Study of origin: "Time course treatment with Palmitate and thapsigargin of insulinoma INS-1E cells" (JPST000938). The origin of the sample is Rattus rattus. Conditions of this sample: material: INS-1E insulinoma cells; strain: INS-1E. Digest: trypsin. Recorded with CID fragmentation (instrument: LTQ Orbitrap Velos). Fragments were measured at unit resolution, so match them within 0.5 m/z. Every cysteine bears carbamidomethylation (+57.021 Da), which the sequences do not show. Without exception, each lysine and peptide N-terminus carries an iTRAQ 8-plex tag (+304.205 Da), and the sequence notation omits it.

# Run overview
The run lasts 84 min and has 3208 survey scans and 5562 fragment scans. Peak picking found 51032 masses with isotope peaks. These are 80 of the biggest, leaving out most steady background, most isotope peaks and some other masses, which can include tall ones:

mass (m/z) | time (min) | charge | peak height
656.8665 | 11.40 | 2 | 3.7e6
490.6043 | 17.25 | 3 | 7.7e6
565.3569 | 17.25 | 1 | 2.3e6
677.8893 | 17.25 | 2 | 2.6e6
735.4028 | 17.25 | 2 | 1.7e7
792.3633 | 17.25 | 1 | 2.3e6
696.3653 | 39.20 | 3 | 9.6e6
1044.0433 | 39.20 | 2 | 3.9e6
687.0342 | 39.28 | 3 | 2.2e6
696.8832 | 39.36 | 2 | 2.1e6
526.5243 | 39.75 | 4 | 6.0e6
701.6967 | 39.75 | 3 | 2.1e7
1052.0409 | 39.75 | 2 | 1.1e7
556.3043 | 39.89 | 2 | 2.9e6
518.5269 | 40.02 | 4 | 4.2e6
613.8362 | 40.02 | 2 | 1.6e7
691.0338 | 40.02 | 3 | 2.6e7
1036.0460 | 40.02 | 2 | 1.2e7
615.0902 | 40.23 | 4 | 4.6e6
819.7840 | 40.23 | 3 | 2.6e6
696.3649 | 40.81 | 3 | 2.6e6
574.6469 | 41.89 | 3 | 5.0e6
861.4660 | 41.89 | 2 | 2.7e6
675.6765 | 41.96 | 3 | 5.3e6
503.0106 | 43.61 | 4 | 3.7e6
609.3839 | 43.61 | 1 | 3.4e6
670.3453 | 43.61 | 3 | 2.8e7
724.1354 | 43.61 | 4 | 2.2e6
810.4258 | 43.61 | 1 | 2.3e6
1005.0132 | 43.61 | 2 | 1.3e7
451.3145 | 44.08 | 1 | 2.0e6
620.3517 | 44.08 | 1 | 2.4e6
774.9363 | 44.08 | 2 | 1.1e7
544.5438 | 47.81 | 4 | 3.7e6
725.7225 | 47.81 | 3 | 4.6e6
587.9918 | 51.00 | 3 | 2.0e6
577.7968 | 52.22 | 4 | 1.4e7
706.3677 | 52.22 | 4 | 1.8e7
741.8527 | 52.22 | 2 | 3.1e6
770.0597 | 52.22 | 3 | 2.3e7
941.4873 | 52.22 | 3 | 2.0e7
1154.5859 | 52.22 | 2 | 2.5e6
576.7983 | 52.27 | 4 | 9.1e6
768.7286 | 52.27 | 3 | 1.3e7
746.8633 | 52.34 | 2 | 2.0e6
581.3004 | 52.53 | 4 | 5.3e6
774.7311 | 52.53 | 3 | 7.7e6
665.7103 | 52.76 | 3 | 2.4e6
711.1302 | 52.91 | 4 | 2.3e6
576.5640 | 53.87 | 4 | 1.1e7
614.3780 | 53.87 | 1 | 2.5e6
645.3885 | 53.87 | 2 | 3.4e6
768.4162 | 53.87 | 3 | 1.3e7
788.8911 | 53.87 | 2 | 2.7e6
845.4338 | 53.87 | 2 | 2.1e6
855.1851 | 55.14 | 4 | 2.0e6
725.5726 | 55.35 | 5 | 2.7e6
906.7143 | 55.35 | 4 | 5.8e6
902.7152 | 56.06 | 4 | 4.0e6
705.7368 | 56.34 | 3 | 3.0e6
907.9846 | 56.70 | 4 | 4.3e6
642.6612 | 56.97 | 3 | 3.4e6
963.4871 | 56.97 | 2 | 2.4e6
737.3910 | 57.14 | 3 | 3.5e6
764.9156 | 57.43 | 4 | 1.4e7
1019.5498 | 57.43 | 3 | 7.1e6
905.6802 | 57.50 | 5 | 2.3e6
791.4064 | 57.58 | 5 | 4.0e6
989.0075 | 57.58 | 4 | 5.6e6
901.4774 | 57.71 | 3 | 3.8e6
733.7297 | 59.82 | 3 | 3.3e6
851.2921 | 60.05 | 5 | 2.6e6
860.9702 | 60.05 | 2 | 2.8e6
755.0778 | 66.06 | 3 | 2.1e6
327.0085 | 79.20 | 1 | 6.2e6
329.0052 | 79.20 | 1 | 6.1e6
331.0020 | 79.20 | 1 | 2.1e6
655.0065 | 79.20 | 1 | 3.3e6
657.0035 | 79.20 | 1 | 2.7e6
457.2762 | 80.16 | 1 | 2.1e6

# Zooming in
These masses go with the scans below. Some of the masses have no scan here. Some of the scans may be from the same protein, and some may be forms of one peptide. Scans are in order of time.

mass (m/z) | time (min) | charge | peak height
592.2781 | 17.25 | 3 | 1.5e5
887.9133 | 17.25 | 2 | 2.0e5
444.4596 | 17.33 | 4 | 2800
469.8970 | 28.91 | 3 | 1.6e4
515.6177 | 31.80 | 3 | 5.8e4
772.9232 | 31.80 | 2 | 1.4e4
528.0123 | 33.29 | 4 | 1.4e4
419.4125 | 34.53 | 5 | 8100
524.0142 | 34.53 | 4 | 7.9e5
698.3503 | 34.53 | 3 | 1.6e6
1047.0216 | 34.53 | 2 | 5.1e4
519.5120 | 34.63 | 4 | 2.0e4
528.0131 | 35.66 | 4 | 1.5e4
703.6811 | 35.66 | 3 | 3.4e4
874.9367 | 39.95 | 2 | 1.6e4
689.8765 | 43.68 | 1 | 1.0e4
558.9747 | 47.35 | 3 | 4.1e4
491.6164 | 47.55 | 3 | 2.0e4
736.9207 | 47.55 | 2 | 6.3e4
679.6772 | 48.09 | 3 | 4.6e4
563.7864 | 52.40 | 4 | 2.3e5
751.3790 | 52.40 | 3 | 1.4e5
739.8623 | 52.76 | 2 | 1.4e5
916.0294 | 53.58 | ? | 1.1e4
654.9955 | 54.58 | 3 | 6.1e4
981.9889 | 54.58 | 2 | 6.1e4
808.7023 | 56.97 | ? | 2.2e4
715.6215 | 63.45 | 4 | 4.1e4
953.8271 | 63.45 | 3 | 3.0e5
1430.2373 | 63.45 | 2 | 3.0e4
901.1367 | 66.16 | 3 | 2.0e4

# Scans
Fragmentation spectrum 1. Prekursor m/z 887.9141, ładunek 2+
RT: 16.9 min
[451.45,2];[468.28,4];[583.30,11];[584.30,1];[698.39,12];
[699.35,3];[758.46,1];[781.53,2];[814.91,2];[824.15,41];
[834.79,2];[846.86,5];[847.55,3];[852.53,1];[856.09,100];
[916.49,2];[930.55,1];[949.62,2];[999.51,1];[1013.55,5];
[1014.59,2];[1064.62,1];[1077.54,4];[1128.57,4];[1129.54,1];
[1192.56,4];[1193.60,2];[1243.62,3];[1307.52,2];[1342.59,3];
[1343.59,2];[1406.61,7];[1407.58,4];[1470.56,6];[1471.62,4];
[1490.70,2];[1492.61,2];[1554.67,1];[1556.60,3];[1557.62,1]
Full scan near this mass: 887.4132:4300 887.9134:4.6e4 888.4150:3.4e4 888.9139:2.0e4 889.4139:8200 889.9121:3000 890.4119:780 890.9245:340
Interpreted peaks:
b1	468.28
b2	583.30
b2 iso1	584.30
b3	698.39
b3 iso1	699.35
y3	758.46
b5	916.49
y6	1077.54
y7	1192.56
y7 iso1	1193.60
Rank 1: YDDM[Oxidation]ATCM[Oxidation]K 0.90

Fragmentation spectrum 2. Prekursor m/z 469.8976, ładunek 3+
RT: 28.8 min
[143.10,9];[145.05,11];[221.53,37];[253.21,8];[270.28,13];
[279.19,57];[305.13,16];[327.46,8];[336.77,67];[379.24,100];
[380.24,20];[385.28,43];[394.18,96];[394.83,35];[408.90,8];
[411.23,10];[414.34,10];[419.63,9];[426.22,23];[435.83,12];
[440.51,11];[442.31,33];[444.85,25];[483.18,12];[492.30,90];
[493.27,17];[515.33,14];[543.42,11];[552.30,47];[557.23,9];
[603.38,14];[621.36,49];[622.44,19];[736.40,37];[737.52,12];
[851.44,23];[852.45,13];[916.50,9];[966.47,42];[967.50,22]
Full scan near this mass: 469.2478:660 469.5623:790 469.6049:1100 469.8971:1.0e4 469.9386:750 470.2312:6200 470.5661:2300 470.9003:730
Interpreted peaks:
b1(2+)	221.53
b2(2+)	279.19
y2-NH3	305.13
b3(2+)	336.77
y3	379.24
y3 iso1	380.24
b4-H2O(2+)	385.28
b4(2+)	394.18
a1	414.34
y7(2+)	426.22
b1	442.31
y4	492.30
y4 iso1	493.27
b6(2+)	515.33
b2	557.23
y5-H2O	603.38
y5	621.36
y5 iso1	622.44
y6	736.40
y6 iso1	737.52
y7	851.44
y7 iso1	852.45
b5	916.50
y8	966.47
y8 iso1	967.50
Rank 1: HDDDELGFR 0.99

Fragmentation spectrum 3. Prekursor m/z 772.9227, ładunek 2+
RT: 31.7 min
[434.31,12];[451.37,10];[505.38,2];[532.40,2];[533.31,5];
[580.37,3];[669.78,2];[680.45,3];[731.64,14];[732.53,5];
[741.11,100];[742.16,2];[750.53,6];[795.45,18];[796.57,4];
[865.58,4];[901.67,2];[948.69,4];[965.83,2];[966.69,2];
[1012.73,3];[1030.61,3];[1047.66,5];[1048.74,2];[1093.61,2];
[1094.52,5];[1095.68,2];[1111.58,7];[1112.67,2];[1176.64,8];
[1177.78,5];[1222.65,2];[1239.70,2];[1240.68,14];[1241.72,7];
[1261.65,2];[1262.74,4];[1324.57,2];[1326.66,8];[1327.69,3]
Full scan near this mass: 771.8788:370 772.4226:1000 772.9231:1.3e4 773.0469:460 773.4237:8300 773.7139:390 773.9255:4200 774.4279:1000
Interpreted peaks:
b1	434.31
y1	451.37
a2	505.38
b2	533.31
y2	580.37
b3	680.45
y4	750.53
b4	795.45
b4 iso1	796.57
y5	865.58
y6	1012.73
y7-H2O	1093.61
b7	1094.52
b7 iso1	1095.68
y7	1111.58
y7 iso1	1112.67
Rank 1: EVM[Oxidation]DGLEK 0.99

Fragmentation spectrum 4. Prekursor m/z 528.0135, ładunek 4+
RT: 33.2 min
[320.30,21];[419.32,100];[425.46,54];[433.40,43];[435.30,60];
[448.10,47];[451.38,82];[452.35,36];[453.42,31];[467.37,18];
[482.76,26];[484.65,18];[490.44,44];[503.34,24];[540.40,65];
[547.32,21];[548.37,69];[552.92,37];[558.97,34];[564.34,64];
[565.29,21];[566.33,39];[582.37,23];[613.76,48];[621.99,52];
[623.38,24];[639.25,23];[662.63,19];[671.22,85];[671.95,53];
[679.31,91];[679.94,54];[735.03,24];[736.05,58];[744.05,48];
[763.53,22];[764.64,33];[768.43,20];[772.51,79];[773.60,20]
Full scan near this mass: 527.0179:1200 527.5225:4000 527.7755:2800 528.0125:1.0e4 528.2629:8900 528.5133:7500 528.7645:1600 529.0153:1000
Interpreted peaks:
b1	419.32
y1	451.38
y5(2+)	482.76
y6(2+)	540.40
y2-NH3	547.32
y2	564.34
y2 iso1	565.29
b2	566.33
y7(2+)	621.99
b3	623.38
y8(2+)	679.31
y9-H2O(2+)	735.03
y9(2+)	744.05
y10-H2O(2+)	763.53
y10(2+)	772.51
Rank 1: NFGEDM[Dioxidation]DDERLK 0.90

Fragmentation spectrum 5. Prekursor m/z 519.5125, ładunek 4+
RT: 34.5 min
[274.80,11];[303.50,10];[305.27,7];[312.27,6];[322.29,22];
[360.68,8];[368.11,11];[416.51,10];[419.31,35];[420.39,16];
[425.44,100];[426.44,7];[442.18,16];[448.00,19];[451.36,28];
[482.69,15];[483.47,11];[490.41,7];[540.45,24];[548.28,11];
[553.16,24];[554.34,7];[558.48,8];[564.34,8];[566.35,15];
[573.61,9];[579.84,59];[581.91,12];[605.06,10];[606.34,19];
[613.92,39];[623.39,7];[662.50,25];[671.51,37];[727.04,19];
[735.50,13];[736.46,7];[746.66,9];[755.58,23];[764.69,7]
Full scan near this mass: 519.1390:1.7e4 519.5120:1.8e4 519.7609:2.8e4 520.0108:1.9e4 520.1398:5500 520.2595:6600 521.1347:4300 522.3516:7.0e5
Interpreted peaks:
b1	419.31
y4(2+) or b5(2+)	425.44
y8(3+)	442.18
y1	451.36
y6(2+)	540.45
b2-H2O	548.28
y11(3+)	553.16
y2	564.34
b2	566.35
b3-NH3	606.34
y7(2+) or b8(2+)	613.92
b3	623.39
y8(2+)	662.50
y9(2+)	727.04
y10(2+)	755.58
Rank 1: NFGED[Dehydrated]M[Oxidation]DDERLK 0.40; else NFGEDM[Oxidation]D[Dehydrated]DERLK 0.30; else NFGE[Dehydrated]DM[Oxidation]DDERLK 0.15
Too few site-determining ions to place the modification firmly.

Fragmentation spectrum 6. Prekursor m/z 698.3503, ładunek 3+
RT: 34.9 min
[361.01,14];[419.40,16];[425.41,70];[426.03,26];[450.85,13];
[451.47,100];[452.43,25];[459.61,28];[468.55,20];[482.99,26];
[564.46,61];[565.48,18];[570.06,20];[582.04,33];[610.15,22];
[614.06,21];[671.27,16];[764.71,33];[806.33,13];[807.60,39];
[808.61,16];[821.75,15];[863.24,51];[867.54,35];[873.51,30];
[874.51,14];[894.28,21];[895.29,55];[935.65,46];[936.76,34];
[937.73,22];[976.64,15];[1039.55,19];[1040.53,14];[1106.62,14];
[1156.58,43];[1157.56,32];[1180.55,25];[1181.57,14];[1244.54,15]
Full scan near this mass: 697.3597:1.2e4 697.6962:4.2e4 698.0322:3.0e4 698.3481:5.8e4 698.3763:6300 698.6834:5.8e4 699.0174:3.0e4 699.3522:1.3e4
Relative to scan 4, this peptide measures about 16.00 Da lighter. Recurring here: that scan's b1, y1, y2 and y5(2+). Shifted by that mass, divided by the ion's charge: that scan's y8(2+) to 671.27, y10(2+) to 764.71.
Interpreted peaks:
y3(2+) or y6(3+)	361.01
b1	419.40
y4(2+)	425.41
y1	451.47
y1 iso1	452.43
y5(2+)	482.99
y2	564.46
y7(2+) or b8-H2O(2+)	614.06
y8(2+)	671.27
y10(2+)	764.71
b5	867.54
b8	1244.54
Rank 1: NFGEDM[Oxidation]DDERLK 0.99

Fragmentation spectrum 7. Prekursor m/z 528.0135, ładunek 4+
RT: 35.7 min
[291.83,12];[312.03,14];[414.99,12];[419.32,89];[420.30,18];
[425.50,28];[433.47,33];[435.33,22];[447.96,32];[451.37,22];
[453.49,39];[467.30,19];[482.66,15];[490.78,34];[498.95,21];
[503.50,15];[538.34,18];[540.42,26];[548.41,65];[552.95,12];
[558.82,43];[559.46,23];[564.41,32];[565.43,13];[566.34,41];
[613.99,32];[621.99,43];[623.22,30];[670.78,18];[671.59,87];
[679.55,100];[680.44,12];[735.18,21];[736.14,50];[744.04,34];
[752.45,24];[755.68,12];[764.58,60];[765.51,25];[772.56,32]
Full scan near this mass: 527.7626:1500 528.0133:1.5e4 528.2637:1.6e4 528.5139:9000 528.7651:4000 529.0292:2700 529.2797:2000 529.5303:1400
Same precursor as scan 4, but 2 min later. Shared peaks include that scan's b2, y1, y2, y6(2+), y7(2+), y8(2+), y9(2+) and y10(2+).
Interpreted peaks:
b1	419.32
b1 iso1	420.30
y4(2+)	425.50
y1	451.37
y8(3+)	453.49
a2	538.34
y6(2+)	540.42
y2	564.41
y2 iso1	565.43
b2	566.34
y7(2+)	621.99
y8(2+)	679.55
y9(2+)	744.04
b4	752.45
y10(2+)	772.56
Rank 1: NFGEDM[Dioxidation]DDERLK 0.90

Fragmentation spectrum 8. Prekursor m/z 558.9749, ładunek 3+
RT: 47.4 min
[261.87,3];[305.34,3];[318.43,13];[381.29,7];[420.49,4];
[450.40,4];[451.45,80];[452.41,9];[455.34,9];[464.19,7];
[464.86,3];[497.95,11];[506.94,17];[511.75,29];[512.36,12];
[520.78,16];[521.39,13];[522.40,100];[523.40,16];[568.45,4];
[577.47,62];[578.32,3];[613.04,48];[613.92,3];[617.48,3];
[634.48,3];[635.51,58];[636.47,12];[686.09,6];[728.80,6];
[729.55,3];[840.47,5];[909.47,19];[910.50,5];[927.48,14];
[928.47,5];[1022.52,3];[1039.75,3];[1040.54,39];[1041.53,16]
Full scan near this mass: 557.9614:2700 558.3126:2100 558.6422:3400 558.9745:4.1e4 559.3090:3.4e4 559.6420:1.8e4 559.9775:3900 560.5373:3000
Interpreted peaks:
y2(2+)	261.87
y3(2+)	318.43
y1	451.45
y1 iso1	452.41
b5-H2O(2+)	455.34
b5(2+)	464.19
b6-H2O(2+)	511.75
b6(2+)	520.78
y2	522.40
y2 iso1	523.40
b7-H2O(2+)	568.45
b7(2+)	577.47
b8(2+)	613.04
y3-H2O	617.48
y3	635.51
y3 iso1	636.47
b4	840.47
b5-H2O	909.47
b5-H2O iso1	910.50
b5	927.48
b5 iso1	928.47
b6-H2O	1022.52
b6	1040.54
b6 iso1	1041.53
Rank 1: DSW[Dioxidation]DSILAK 0.80

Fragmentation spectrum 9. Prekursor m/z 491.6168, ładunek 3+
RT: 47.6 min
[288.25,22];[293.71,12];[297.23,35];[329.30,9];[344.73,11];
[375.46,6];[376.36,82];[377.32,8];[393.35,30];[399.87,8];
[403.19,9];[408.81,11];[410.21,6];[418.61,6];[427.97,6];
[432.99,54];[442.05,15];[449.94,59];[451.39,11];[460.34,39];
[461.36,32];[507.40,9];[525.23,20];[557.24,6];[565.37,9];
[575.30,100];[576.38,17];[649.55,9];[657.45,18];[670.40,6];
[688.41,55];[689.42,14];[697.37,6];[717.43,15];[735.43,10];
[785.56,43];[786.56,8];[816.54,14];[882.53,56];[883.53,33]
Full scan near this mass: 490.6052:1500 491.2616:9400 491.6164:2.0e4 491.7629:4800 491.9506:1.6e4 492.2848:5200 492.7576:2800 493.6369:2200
Interpreted peaks:
y2	288.25
b3(2+)	293.71
b4(2+)	329.30
y6(2+)	344.73
b1	376.36
b1 iso1	377.32
b5(2+)	393.35
y7-H2O(2+)	399.87
y3	403.19
y7(2+)	408.81
b6(2+)	449.94
y4	460.34
b7(2+)	507.40
y5-H2O	557.24
y5	575.30
y5 iso1	576.38
b4	657.45
y6-H2O	670.40
y6	688.41
y6 iso1	689.42
b5	785.56
b5 iso1	786.56
y7	816.54
Rank 1: ALPAQLDGDLR 0.99

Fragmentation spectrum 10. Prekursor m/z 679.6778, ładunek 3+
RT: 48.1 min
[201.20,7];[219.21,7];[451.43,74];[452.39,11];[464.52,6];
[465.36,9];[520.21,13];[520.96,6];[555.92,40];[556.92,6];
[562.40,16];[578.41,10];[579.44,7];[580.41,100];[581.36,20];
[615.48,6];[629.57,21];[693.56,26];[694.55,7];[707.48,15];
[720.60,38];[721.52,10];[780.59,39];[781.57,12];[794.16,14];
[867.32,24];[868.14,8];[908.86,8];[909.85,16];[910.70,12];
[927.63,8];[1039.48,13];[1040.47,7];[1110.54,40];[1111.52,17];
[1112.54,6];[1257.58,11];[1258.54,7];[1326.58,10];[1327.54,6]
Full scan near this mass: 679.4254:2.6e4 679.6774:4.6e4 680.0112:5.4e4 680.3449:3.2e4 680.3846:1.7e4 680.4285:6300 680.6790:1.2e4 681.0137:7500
Interpreted peaks:
y1	451.43
y1 iso1	452.39
y5(2+)	464.52
b1	465.36
b6(2+)	520.21
b7(2+)	555.92
y2-H2O	562.40
b2	578.41
y2	580.41
y2 iso1	581.36
b8(2+)	629.57
y3	693.56
y3 iso1	694.55
b3	707.48
b10-H2O(2+)	720.60
y4	780.59
y4 iso1	781.57
b11(2+)	794.16
y5	927.63
b6	1039.48
b6 iso1	1040.47
b7	1110.54
b7 iso1	1111.52
b8	1257.58
b8 iso1	1258.54
b9-H2O	1326.58
b9-H2O iso1	1327.54
Rank 1: CLECGDAFSLEK 0.99

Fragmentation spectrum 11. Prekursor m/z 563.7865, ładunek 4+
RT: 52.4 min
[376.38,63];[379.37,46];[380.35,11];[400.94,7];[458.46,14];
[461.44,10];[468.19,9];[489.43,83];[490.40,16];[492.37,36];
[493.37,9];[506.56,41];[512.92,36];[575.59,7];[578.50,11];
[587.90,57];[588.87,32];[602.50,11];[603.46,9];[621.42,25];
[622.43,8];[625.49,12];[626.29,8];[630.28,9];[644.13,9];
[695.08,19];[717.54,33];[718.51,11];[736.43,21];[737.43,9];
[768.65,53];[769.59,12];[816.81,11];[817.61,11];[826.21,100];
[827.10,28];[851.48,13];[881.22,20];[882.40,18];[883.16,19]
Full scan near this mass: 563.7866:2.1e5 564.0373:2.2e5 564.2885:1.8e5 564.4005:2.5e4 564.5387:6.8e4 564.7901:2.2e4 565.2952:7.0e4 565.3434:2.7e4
Compared with scan 2, the neutral mass is about 844.45 Da heavier. Shared peaks include scan 2's y3, y4, y5, y6 and y7. Shifted by that mass, divided by the ion's charge: scan 2's b1(2+) to 644.13 (b8(2+) here).
Interpreted peaks:
b1	376.38
y3	379.37
y3 iso1	380.35
a2	461.44
b2	489.43
b2 iso1	490.40
y4	492.37
y4 iso1	493.37
b10(3+)	506.56
y12(3+)	512.92
b7(2+)	575.59
b12(3+)	587.90
b3	602.50
y5	621.42
y5 iso1	622.43
y10(2+)	630.28
b8(2+)	644.13
y11(2+)	695.08
b4	717.54
b4 iso1	718.51
y6	736.43
y6 iso1	737.43
y12(2+)	768.65
b11(2+) or y13-H2O(2+)	816.81
y13(2+)	826.21
y7	851.48
b12(2+)	881.22
Rank 1: ALLDFERHDDDELGFR 0.99

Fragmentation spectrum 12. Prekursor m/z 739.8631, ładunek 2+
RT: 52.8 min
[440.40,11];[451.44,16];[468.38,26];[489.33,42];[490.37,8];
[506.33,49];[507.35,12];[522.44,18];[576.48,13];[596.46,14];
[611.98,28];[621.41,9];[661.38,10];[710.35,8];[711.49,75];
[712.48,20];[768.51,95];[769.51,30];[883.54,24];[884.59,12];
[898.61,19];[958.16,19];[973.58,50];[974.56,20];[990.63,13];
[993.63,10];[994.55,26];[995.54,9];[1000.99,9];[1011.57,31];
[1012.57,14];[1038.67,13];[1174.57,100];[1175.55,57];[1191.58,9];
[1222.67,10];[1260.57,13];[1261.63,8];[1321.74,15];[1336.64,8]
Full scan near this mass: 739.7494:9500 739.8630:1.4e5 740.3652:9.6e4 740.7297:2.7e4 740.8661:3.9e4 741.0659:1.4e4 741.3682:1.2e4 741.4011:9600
Interpreted peaks:
a1	440.40
b1	468.38
y3-NH3	489.33
y3-NH3 iso1	490.37
y3	506.33
y3 iso1	507.35
b2	596.46
y4	621.41
b3	711.49
b3 iso1	712.48
y5	768.51
y5 iso1	769.51
y6	883.54
y6 iso1	884.59
b5	973.58
b5 iso1	974.56
y7-H2O	993.63
y7-NH3	994.55
y7-NH3 iso1	995.54
y7	1011.57
y7 iso1	1012.57
b6-NH3	1174.57
b6-NH3 iso1	1175.55
b6	1191.58
Rank 1: YQDFDW[Dioxidation]LR 0.90

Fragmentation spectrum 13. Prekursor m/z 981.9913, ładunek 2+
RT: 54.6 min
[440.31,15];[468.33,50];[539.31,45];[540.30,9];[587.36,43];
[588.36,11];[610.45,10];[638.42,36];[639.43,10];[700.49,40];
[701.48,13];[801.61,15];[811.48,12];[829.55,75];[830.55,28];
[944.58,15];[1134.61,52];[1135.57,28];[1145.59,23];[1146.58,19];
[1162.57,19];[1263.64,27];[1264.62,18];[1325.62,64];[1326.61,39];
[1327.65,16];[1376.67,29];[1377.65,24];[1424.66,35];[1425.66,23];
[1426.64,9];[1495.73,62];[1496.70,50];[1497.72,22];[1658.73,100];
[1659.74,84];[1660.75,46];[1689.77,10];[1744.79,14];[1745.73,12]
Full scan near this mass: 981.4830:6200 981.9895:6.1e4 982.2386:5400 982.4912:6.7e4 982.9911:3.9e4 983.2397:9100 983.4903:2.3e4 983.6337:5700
Interpreted peaks:
a1	440.31
b1	468.33
b2	539.31
b2 iso1	540.30
y5	587.36
y5 iso1	588.36
a3	610.45
b3	638.42
b3 iso1	639.43
y6	700.49
y6 iso1	701.48
b4	801.61
y7-H2O	811.48
y7	829.55
y7 iso1	830.55
y8	944.58
b6	1134.61
b6 iso1	1135.57
y9-NH3	1145.59
y9-NH3 iso1	1146.58
y9	1162.57
b7	1263.64
b7 iso1	1264.62
y10	1325.62
y10 iso1	1326.61
b8	1376.67
b8 iso1	1377.65
y11	1424.66
y11 iso1	1425.66
y12	1495.73
y12 iso1	1496.70
b11	1689.77
Rank 1: YAVYW[Dioxidation]DELPSEVR 0.90

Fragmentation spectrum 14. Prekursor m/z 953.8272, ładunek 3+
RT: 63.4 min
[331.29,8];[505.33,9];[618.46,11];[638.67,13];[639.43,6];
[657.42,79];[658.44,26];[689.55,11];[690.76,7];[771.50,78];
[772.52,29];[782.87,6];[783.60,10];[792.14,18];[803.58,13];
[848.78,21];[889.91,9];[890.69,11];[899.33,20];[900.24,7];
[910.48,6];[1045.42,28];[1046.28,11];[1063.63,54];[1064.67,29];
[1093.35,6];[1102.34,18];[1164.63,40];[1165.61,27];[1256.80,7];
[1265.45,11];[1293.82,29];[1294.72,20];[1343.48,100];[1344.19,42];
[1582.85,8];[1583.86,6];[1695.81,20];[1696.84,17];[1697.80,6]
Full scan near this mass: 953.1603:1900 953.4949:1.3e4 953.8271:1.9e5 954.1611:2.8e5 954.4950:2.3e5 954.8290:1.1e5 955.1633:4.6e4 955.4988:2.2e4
Interpreted peaks:
y3	331.29
b2	505.33
b3	618.46
y6	657.42
y6 iso1	658.44
b4	689.55
y7	771.50
y7 iso1	772.52
b12-H2O(2+)	782.87
b12(2+)	792.14
b5	803.58
b13(2+) or y15(2+)	848.78
y16-H2O(2+) or b14-H2O(2+)	889.91
b14(2+) or y16(2+)	899.33
b16(2+)	1045.42
y9 or b7	1063.63
b17-H2O(2+)	1093.35
b17(2+)	1102.34
y10	1164.63
y10 iso1	1165.61
b20(2+)	1265.45
b9	1293.82
b9 iso1	1294.72
b22(2+)	1343.48
b12	1582.85
b12 iso1	1583.86
y15	1695.81
y15 iso1	1696.84
Rank 1: TVLANFLTESSDITEYNPTQGVR 0.99

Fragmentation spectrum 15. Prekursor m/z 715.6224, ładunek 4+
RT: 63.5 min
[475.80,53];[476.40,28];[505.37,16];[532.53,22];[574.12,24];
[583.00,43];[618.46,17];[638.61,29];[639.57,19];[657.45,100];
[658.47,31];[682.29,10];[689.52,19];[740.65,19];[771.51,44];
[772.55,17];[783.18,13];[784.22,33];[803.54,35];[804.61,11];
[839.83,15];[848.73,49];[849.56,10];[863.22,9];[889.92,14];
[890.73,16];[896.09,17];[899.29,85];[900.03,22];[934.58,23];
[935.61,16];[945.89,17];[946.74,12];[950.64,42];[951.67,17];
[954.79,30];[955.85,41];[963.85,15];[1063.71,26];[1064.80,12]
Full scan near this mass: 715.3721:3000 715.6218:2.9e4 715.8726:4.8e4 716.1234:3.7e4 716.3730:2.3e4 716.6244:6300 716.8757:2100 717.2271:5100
The same neutral mass as scan 14, in a different charge state and at about the same time. Shared peaks include that scan's b2, b3, b4, b5, y6 and y7.
Interpreted peaks:
b2	505.37
y9(2+) or b7(2+)	532.53
y10(2+) or b8(2+)	583.00
b3	618.46
y6	657.45
y6 iso1	658.47
b4	689.52
y13(2+)	740.65
y7	771.51
y7 iso1	772.55
b12-H2O(2+)	783.18
y14(2+)	784.22
b5	803.54
b5 iso1	804.61
b13(2+) or y15(2+)	848.73
b14(2+) or y16(2+)	899.29
y8	934.58
y8 iso1	935.61
b6	950.64
b6 iso1	951.67
y17(2+)	955.85
b15(2+)	963.85
b7	1063.71
b7 iso1	1064.80
Rank 1: TVLANFLTESSDITEYNPTQGVR 0.99

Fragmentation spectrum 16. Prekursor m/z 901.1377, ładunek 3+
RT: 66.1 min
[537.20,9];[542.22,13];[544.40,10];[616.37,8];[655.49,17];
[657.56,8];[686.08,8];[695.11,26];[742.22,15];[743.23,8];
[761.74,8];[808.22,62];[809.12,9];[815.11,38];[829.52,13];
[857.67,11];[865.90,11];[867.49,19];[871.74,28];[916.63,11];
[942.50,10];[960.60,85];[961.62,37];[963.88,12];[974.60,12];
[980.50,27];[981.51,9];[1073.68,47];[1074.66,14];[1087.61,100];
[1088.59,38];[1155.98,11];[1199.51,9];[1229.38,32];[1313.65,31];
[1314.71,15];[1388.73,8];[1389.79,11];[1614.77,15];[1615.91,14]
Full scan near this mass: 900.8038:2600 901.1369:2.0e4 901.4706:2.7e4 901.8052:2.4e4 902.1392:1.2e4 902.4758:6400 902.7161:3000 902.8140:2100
Interpreted peaks:
b8(2+)	544.40
b10(2+)	657.56
y12-H2O(2+)	686.08
y12(2+)	695.11
y14(2+)	808.22
b13(2+)	815.11
b14(2+)	871.74
y8-H2O	942.50
y8	960.60
y8 iso1	961.62
b7	974.60
y9	1073.68
y9 iso1	1074.66
b8	1087.61
b8 iso1	1088.59
b19(2+)	1155.98
b20(2+)	1229.38
b10	1313.65
b10 iso1	1314.71
y12	1388.73
y14	1614.77
y14 iso1	1615.91
Rank 1: ANCGPP[Oxidation]GLPEPAFLPDAERFLI 0.35

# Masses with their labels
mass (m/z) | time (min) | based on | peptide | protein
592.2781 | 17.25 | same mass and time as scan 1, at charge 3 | YDDM[Oxidation]ATCM[Oxidation]K | Ywhaq
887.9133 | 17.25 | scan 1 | YDDM[Oxidation]ATCM[Oxidation]K | Ywhaq
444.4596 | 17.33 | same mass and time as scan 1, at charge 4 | YDDM[Oxidation]ATCM[Oxidation]K | Ywhaq
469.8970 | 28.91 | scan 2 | HDDDELGFR | Sgsm3
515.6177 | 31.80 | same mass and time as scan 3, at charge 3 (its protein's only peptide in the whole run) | EVM[Oxidation]DGLEK | Msh2 (rests on one peptide)
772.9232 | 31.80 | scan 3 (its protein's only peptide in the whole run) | EVM[Oxidation]DGLEK | Msh2 (rests on one peptide)
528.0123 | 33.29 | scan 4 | NFGEDM[Dioxidation]DDERLK | Pabpc1
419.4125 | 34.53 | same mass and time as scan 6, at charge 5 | NFGEDM[Oxidation]DDERLK | Pabpc1
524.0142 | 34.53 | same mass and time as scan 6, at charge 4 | NFGEDM[Oxidation]DDERLK | Pabpc1
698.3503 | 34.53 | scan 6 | NFGEDM[Oxidation]DDERLK | Pabpc1
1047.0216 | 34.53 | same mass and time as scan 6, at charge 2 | NFGEDM[Oxidation]DDERLK | Pabpc1
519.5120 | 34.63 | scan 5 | NFGED[Dehydrated]M[Oxidation]DDERLK (site uncertain) | Pabpc1
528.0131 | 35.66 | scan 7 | NFGEDM[Dioxidation]DDERLK | Pabpc1
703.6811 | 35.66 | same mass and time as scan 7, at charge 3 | NFGEDM[Dioxidation]DDERLK | Pabpc1
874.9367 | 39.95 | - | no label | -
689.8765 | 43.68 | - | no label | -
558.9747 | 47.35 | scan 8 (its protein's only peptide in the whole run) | DSW[Dioxidation]DSILAK (uncertain) | Tbc1d13, if the peptide is right (rests on one peptide)
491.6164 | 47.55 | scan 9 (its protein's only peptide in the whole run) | ALPAQLDGDLR | Neurl1 (rests on one peptide)
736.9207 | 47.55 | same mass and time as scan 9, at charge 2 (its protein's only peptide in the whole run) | ALPAQLDGDLR | Neurl1 (rests on one peptide)
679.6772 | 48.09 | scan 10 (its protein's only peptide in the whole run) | CLECGDAFSLEK | Zfp687 (rests on one peptide)
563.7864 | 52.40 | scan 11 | ALLDFERHDDDELGFR | Sgsm3
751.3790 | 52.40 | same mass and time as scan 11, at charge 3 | ALLDFERHDDDELGFR | Sgsm3
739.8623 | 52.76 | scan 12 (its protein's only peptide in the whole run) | YQDFDW[Dioxidation]LR | Snx30 (rests on one peptide)
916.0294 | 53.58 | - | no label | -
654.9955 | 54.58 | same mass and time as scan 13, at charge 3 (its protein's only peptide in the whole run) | YAVYW[Dioxidation]DELPSEVR | Ddhd2 (rests on one peptide)
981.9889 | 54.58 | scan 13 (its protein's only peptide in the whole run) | YAVYW[Dioxidation]DELPSEVR | Ddhd2 (rests on one peptide)
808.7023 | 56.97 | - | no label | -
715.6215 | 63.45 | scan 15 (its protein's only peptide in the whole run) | TVLANFLTESSDITEYNPTQGVR | Ift22 (rests on one peptide)
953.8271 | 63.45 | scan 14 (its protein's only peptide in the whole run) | TVLANFLTESSDITEYNPTQGVR | Ift22 (rests on one peptide)
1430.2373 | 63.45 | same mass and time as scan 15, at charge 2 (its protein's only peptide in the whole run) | TVLANFLTESSDITEYNPTQGVR | Ift22 (rests on one peptide)
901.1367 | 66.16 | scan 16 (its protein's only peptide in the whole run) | ANCGPP[Oxidation]GLPEPAFLPDAERFLI (only a guess) | Cep170b, if the peptide is right (rests on one peptide)

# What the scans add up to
- Scans 2 and 11: 2 peptides of Small G protein signaling modulator 3 (Sgsm3, Q6P6R7, Rattus norvegicus). These scans cover residues 486-501 of its 749 residues.